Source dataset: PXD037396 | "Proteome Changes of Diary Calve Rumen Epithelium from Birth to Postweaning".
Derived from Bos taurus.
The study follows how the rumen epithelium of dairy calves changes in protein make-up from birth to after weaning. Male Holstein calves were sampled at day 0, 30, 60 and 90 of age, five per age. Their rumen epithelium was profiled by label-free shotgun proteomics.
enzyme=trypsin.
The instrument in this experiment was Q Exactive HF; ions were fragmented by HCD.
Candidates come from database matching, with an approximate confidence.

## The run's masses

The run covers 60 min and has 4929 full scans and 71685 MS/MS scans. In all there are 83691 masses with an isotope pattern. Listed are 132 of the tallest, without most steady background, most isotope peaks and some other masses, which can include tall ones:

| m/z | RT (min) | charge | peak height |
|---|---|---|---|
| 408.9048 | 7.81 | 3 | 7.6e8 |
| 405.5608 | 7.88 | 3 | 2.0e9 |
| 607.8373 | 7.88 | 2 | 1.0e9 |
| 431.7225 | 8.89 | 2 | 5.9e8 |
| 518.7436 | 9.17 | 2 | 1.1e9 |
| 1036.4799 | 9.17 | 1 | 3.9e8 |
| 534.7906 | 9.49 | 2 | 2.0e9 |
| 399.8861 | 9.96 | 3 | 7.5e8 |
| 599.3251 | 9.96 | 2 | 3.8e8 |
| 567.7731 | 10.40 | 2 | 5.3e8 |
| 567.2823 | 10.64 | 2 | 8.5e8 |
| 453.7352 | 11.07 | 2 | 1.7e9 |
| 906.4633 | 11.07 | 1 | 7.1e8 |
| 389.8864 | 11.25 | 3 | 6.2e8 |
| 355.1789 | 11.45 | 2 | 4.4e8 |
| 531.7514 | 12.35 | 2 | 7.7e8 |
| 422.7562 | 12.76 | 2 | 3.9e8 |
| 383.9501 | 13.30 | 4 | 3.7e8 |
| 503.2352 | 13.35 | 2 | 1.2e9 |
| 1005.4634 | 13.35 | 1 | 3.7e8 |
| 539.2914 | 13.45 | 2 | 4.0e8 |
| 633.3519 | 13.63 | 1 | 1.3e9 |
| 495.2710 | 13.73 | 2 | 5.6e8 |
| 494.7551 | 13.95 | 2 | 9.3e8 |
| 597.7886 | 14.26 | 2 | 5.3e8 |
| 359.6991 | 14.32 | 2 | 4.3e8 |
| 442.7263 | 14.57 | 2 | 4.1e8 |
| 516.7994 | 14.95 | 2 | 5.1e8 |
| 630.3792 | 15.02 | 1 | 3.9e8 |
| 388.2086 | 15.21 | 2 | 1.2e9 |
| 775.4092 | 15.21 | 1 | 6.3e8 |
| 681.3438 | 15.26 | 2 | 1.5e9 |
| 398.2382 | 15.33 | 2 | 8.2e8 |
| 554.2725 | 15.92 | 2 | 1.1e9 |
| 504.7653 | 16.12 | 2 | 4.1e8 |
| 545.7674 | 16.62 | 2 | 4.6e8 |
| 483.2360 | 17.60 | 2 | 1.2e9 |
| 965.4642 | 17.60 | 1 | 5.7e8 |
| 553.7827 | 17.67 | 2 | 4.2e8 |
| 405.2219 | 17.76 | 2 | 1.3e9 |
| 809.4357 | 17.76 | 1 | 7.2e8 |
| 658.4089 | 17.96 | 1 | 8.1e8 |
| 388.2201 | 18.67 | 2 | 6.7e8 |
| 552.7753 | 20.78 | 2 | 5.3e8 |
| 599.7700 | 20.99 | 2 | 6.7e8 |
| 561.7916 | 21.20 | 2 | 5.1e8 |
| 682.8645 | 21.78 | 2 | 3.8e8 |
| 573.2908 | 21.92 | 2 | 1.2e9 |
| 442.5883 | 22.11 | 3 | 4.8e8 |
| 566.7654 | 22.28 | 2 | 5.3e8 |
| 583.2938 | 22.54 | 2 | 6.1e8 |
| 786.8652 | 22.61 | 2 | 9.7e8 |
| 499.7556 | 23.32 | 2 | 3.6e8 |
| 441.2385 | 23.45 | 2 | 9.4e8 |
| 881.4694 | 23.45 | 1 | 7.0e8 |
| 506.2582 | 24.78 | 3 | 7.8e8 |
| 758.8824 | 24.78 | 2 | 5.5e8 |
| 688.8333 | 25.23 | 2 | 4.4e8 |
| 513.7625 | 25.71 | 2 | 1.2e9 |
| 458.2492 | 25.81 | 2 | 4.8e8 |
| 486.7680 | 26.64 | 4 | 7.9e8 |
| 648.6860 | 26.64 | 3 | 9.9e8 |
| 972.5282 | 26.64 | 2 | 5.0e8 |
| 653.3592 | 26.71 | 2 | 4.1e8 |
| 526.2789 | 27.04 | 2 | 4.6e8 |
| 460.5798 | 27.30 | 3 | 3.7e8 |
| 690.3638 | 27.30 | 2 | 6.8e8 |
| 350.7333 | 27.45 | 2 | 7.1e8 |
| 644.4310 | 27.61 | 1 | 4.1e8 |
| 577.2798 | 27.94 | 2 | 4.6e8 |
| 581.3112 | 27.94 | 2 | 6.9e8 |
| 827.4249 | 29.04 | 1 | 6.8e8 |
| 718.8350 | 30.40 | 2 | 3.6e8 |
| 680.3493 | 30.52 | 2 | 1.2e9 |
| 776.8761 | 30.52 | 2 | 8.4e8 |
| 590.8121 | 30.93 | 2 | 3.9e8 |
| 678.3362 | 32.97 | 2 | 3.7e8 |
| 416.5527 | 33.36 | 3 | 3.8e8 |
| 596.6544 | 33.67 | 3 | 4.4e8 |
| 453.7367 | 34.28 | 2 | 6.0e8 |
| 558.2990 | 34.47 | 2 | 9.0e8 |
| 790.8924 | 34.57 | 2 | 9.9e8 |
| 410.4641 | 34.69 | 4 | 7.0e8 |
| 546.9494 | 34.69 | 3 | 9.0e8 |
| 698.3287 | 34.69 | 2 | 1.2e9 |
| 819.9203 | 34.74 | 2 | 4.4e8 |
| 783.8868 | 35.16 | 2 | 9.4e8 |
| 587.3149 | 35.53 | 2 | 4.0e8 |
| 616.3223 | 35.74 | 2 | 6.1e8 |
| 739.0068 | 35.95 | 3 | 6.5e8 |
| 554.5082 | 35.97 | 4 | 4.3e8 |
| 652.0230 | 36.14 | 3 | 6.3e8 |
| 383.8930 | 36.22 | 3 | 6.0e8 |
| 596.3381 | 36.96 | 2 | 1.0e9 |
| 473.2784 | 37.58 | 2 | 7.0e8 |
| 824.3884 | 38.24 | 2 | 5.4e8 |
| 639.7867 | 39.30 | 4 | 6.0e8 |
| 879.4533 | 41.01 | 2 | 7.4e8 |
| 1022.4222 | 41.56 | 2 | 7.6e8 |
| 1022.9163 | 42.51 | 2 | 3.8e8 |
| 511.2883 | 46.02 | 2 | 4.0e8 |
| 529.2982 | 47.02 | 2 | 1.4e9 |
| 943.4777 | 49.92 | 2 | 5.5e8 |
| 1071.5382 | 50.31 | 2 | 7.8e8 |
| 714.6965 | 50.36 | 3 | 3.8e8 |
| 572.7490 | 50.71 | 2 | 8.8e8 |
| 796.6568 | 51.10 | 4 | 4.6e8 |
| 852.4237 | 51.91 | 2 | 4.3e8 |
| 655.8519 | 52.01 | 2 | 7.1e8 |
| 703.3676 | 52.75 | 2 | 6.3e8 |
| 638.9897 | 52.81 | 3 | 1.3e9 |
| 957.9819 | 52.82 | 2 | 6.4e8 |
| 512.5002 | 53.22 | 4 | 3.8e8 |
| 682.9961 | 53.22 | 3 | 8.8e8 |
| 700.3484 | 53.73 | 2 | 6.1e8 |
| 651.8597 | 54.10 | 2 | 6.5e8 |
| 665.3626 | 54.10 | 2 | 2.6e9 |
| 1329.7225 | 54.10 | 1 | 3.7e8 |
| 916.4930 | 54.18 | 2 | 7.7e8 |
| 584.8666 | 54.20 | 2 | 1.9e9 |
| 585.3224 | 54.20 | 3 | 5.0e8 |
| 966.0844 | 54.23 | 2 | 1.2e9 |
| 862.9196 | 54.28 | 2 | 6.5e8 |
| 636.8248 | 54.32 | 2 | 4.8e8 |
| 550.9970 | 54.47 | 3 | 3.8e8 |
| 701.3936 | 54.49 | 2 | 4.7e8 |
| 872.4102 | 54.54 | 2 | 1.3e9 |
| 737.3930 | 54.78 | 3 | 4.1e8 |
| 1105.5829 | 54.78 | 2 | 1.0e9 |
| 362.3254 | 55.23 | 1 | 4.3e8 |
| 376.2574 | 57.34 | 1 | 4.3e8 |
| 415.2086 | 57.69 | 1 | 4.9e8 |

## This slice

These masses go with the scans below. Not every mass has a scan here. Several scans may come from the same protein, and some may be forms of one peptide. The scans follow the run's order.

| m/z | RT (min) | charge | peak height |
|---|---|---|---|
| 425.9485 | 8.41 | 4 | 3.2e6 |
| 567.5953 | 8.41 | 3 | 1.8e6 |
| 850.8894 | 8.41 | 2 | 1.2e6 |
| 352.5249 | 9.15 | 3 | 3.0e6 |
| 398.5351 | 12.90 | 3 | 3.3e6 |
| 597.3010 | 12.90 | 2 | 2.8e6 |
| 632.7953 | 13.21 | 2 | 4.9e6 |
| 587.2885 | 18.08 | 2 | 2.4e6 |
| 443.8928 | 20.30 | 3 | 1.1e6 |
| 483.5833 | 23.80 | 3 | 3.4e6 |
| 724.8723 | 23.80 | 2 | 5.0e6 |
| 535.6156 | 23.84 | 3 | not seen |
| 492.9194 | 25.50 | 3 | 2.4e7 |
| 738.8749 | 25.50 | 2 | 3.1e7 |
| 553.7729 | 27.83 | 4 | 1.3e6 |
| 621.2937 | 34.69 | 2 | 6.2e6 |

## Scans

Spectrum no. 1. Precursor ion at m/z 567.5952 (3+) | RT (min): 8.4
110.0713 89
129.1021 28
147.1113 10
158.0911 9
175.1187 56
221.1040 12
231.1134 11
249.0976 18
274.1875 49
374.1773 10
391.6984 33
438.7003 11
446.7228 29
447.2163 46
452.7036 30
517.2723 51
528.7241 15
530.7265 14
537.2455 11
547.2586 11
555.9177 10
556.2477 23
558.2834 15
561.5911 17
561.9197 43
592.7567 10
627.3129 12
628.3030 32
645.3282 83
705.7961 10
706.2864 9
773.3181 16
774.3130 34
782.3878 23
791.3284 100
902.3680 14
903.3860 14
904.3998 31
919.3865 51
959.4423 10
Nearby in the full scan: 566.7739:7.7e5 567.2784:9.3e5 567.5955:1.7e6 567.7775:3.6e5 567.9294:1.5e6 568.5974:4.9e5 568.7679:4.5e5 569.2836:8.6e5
Assignments: y1 +R = 175.1187, y2 +V = 274.1875, y4 +NE = 517.2723, y5 +Q = 645.3282, y6 +H = 782.3878, y6++ = 391.6984, b4 = 547.2586, b6 +ED = 791.3284, b7 +Q = 919.3865, b8++ +H = 528.7241, b9++ +Q = 592.7567, y1-NH3 = 158.0911, y5-H2O = 627.3129, y5-NH3 = 628.3030, y7-H2O++ = 446.7228, y7-NH3++ = 447.2163, b6-H2O = 773.3181, b7-NH3 = 902.3680, precursor-H2O+++ = 561.5911, precursor-NH3+++ = 561.9197, imm. H = 110.0713
Candidate: QFRDEDQHQNEVR (0.99)

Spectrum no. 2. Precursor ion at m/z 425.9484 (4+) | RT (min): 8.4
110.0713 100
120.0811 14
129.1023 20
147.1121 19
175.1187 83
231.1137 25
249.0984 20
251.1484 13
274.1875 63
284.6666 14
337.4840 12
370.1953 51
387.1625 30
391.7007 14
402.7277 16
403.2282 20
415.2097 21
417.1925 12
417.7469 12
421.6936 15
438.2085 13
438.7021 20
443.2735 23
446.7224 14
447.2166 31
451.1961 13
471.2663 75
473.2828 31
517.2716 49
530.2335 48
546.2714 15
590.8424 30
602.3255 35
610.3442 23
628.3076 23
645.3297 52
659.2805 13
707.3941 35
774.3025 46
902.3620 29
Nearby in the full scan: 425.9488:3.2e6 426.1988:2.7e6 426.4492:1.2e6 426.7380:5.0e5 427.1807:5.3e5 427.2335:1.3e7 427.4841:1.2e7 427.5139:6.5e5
Same neutral mass as scan 1, in a different charge state and at about the same time. Recurring here: that scan's y1, y2, y4, y5 and y6++.
Assignments: y1 +R = 175.1187, y2 +V = 274.1875, y3 +E = 403.2282, y4 +N = 517.2716, y5 +Q = 645.3297, y6++ +H = 391.7007, y5-NH3 = 628.3076, y7-H2O++ = 446.7224, y7-NH3++ = 447.2166, b3-NH3 = 415.2097, b4-NH3 = 530.2335, b5-NH3 = 659.2805, b6-NH3 = 774.3025, b6-H2O++ = 387.1625, b7-NH3 = 902.3620, b7-H2O++ = 451.1961, precursor-NH3++++ = 421.6936, imm. H = 110.0713, imm. F = 120.0811
Candidate: QFRDEDQHQNEVR (0.99)
Another precursor seems to contribute: RGGSLPPHAQVR (3+), giving b5 = 471.2663, y4 = 473.2828, y5 = 610.3442, y6 = 707.3941

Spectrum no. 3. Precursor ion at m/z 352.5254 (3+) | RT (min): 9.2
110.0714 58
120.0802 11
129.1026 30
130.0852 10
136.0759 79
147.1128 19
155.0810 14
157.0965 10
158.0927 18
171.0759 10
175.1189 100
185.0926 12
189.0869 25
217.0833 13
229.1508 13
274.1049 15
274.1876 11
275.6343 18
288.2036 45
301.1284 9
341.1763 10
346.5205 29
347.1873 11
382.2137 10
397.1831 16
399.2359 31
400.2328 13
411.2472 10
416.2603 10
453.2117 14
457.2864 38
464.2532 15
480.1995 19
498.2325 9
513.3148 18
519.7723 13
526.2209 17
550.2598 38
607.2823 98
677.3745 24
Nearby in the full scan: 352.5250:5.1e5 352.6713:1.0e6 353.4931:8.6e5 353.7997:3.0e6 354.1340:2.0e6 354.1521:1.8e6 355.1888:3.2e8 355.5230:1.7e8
Assignments: y1 +R = 175.1189, y2 +L = 288.2036, y3 +Q = 416.2603, y4 +P = 513.3148, y7++ +ERE = 464.2532, y1-NH3 = 158.0927, y3-NH3 = 399.2359, b3-NH3 = 397.1831, b4-NH3 = 526.2209, precursor-H2O+++ = 346.5205
Candidate: QEREPQLR (0.99)

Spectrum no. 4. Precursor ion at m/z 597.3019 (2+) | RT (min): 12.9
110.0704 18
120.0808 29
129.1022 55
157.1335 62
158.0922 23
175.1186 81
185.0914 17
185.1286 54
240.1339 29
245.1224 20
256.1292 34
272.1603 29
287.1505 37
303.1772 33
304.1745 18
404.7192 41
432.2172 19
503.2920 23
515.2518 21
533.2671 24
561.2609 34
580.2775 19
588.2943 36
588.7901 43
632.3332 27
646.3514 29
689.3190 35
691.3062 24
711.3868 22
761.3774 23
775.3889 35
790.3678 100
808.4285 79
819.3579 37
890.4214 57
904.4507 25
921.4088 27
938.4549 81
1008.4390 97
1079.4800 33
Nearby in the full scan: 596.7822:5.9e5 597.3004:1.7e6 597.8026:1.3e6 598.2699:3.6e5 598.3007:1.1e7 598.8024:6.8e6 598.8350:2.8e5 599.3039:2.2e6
Assignments: y1 +R = 175.1186, y4 +QLS = 503.2920, y5 +E = 632.3332, y6 +E = 761.3774, y7 +E = 890.4214, b2 +FR = 304.1745, b5 +EEE = 691.3062, b6 +Q = 819.3579, y1-NH3 = 158.0922, y2-NH3 = 245.1224, y8-NH3++ = 515.2518, b2-NH3 = 287.1505, precursor-H2O++ = 588.2943, precursor-NH3++ = 588.7901, imm. F = 120.0808
Candidate: FREEEQLSR (0.99)

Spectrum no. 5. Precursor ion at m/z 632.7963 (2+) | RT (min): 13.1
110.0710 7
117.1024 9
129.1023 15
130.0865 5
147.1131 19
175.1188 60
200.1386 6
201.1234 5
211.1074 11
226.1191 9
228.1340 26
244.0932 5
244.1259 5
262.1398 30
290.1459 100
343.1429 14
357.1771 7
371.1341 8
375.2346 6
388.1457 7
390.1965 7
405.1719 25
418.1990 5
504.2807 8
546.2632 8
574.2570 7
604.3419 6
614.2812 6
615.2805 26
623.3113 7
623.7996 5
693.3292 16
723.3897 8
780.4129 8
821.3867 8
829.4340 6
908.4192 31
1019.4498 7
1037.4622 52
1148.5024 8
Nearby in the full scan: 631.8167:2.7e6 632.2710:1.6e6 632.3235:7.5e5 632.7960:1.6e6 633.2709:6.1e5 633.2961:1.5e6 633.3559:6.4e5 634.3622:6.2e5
Assignments: y1 +R = 175.1188, y2 +D = 290.1459, y3 +Q = 418.1990, y4 +Q = 546.2632, y5 +F = 693.3292, y6 +Q = 821.3867, y7 +S = 908.4192, y8 +E = 1037.4622, b2 +VQ = 228.1340, b3 +E = 357.1771, y8-H2O = 1019.4498, y9-NH3 = 1148.5024, y9-H2O++ = 574.2570, b2-NH3 = 211.1074, a2 = 200.1386, precursor-H2O++ = 623.7996, internal-QD = 244.0932
Candidate: VQESQFQQDR (0.99)

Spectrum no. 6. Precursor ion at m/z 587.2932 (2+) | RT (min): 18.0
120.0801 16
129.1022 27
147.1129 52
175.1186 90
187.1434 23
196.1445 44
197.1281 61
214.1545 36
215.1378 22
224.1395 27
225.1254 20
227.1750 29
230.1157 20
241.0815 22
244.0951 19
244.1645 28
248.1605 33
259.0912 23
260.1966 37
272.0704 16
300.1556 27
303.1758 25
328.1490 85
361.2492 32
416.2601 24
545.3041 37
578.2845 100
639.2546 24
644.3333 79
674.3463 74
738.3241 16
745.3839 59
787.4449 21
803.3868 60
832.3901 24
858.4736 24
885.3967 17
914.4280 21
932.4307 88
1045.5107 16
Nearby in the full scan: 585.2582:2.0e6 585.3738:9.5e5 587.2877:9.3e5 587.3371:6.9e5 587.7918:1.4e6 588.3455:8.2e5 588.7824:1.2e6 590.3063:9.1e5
Assignments: y1 +R = 175.1186, y2 +Q = 303.1758, y3 +L = 416.2601, y4 +E = 545.3041, y5 +E = 674.3463, y6 +E = 803.3868, y7 +E = 932.4307, y8 +L = 1045.5107, y7-H2O = 914.4280, b2-H2O = 224.1395, b2-NH3 = 225.1254, a2 = 214.1545, precursor-H2O++ = 578.2845, internal-EE-H2O = 241.0815, internal-EE = 259.0912
Candidate: QLEEEELQR (0.99)

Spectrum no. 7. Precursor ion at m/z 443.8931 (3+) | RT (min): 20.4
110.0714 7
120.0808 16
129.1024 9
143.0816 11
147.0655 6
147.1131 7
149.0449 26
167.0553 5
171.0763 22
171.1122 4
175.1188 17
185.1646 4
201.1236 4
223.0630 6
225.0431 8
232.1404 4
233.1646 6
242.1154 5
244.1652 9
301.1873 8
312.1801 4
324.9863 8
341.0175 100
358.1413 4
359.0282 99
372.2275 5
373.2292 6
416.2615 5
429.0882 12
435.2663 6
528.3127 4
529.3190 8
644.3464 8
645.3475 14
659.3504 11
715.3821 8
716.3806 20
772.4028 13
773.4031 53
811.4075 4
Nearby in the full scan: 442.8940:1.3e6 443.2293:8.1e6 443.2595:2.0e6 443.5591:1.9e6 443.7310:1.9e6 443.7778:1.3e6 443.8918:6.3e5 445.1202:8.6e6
Assignments: y1 +R = 175.1188, y2 +H = 312.1801, y6 = 811.4075, a2 = 233.1646, imm. H = 110.0714, imm. F = 120.0808
Candidate: FLEQEEQLHR as its M+1 isotope (0.45)

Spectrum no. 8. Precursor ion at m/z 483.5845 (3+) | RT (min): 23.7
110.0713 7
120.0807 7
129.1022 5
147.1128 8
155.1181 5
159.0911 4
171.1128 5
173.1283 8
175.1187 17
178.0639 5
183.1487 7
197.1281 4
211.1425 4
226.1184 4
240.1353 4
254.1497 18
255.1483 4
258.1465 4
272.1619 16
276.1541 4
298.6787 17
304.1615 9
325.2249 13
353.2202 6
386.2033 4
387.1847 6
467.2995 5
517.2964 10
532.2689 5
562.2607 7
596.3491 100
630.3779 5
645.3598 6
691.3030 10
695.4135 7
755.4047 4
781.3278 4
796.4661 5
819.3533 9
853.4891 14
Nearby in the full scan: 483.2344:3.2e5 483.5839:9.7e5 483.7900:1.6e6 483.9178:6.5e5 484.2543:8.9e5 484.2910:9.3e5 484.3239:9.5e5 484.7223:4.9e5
Assignments: y1 +K = 147.1128, y2 +E = 276.1541, y4 +LQ = 517.2964, y5 +L = 630.3779, b4 = 562.2607, b5 +E = 691.3030, b6 +Q = 819.3533, y1-H2O = 129.1022, y2-H2O = 258.1465, y3-H2O = 386.2033, y3-NH3 = 387.1847, imm. F = 120.0807
Candidate: FREEEQLLQEK (0.99)
Another precursor seems to contribute: LGTVPQVPR (2+), giving b2 = 171.1128, y1 = 175.1187, b3 = 272.1619, y5 = 596.3491, y6 = 695.4135, y7 = 796.4661, y8 = 853.4891

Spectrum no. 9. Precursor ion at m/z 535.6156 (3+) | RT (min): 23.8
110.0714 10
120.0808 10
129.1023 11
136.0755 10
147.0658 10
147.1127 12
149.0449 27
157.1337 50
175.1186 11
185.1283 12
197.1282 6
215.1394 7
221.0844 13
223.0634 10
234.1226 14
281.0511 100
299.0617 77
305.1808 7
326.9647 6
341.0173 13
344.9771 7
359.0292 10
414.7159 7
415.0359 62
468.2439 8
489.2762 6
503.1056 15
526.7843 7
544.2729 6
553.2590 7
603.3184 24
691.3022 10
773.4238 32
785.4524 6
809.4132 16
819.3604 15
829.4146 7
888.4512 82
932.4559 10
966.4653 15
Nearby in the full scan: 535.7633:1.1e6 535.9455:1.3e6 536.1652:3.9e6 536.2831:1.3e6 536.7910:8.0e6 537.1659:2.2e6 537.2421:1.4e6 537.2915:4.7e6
Assignments: y1 +K = 147.1127, b5 = 691.3022, b6 +Q = 819.3604, b7 +L = 932.4559, y1-H2O = 129.1023, imm. F = 120.0808
Candidate: FREEEQLLQERK (0.70)

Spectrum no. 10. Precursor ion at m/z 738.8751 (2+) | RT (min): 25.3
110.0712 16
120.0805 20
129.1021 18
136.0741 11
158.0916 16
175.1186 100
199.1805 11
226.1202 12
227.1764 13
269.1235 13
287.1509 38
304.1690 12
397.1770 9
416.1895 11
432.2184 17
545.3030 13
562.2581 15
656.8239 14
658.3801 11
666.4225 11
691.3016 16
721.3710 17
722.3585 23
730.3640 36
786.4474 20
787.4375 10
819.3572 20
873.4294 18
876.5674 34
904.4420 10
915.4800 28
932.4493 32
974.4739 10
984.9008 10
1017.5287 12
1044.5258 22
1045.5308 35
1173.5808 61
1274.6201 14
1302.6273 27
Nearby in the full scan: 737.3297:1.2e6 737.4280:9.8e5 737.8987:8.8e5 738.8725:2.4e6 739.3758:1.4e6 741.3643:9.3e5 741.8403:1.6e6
Assignments: y1 +R = 175.1186, y3 +QE = 432.2184, y4 +L = 545.3030, y5 +L = 658.3801, y6 +Q = 786.4474, y7 +E = 915.4800, y8 +E = 1044.5258, b4 = 562.2581, b5 +E = 691.3016, b6 +Q = 819.3572, b7 +L = 932.4493, b8 +L = 1045.5308, b9 +Q = 1173.5808, b10 +E = 1302.6273, y1-NH3 = 158.0916, y10-NH3++ = 656.8239, b2-NH3 = 287.1509, b3-NH3 = 416.1895, a8 = 1017.5287, precursor-NH3++ = 730.3640, internal-LL-CO = 199.1805, internal-LL = 227.1764, imm. F = 120.0805
Candidate: FREEEQLLQER (0.99)

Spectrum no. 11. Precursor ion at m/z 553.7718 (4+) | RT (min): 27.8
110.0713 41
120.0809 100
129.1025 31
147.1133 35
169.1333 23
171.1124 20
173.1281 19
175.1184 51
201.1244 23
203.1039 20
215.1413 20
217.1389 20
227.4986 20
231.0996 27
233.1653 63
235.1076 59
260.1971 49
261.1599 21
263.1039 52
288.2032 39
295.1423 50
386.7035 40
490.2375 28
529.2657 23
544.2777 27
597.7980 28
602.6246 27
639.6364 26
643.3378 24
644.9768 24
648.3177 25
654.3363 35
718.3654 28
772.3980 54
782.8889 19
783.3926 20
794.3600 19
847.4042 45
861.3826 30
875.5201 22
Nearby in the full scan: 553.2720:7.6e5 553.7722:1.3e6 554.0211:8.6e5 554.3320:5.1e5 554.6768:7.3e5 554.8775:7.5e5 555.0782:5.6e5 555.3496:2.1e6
Assignments: y1 +R = 175.1184, y2 +L = 288.2032, y5 +PEE = 643.3378, y8++ +REE = 529.2657, y9++ +H = 597.7980, y10++ +L = 654.3363, y11++ +Q = 718.3654, y12++ +E = 782.8889, y13++ +E = 847.4042, b2 +FL = 261.1599, a2 = 233.1653, imm. H = 110.0713, imm. F = 120.0809, y12++ M+1 = 783.3926
Candidate: FLEQEEQLHREEPEELR as its M+1 isotope (0.98)

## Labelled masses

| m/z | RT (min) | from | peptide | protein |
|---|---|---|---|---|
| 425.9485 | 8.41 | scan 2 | QFRDEDQHQNEVR | TCHH |
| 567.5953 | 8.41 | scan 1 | QFRDEDQHQNEVR | TCHH |
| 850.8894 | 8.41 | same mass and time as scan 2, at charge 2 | QFRDEDQHQNEVR | TCHH |
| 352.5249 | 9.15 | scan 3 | QEREPQLR | TCHH |
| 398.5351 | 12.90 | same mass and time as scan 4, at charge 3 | FREEEQLSR | TCHH |
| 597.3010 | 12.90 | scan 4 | FREEEQLSR | TCHH |
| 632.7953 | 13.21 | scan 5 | VQESQFQQDR | TCHH |
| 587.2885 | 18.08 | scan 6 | QLEEEELQR | TCHH |
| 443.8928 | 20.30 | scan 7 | FLEQEEQLHR as its M+1 isotope (only a guess) | TCHH, if the peptide is right |
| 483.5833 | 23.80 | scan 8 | FREEEQLLQEK | TCHH |
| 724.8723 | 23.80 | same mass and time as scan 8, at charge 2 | FREEEQLLQEK | TCHH |
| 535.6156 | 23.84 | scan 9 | FREEEQLLQERK (uncertain) | TCHH, if the peptide is right |
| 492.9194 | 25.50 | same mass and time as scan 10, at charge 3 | FREEEQLLQER | TCHH |
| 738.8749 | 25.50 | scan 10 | FREEEQLLQER | TCHH |
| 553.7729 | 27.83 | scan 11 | FLEQEEQLHREEPEELR as its M+1 isotope | TCHH |
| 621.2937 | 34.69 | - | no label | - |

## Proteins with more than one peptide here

- Scans 1, 2, 3, 4, 5, 6, 8, 10 and 11: 8 peptides of Trichohyalin (TCHH, A0A3Q1LZM5). These scans cover residues 620-628, 634-646, 669-678, 767-775, 851-861, 926-933, 963-973 and 1285-1301 of its 1414 residues. Scans 7 and 9 may belong here too.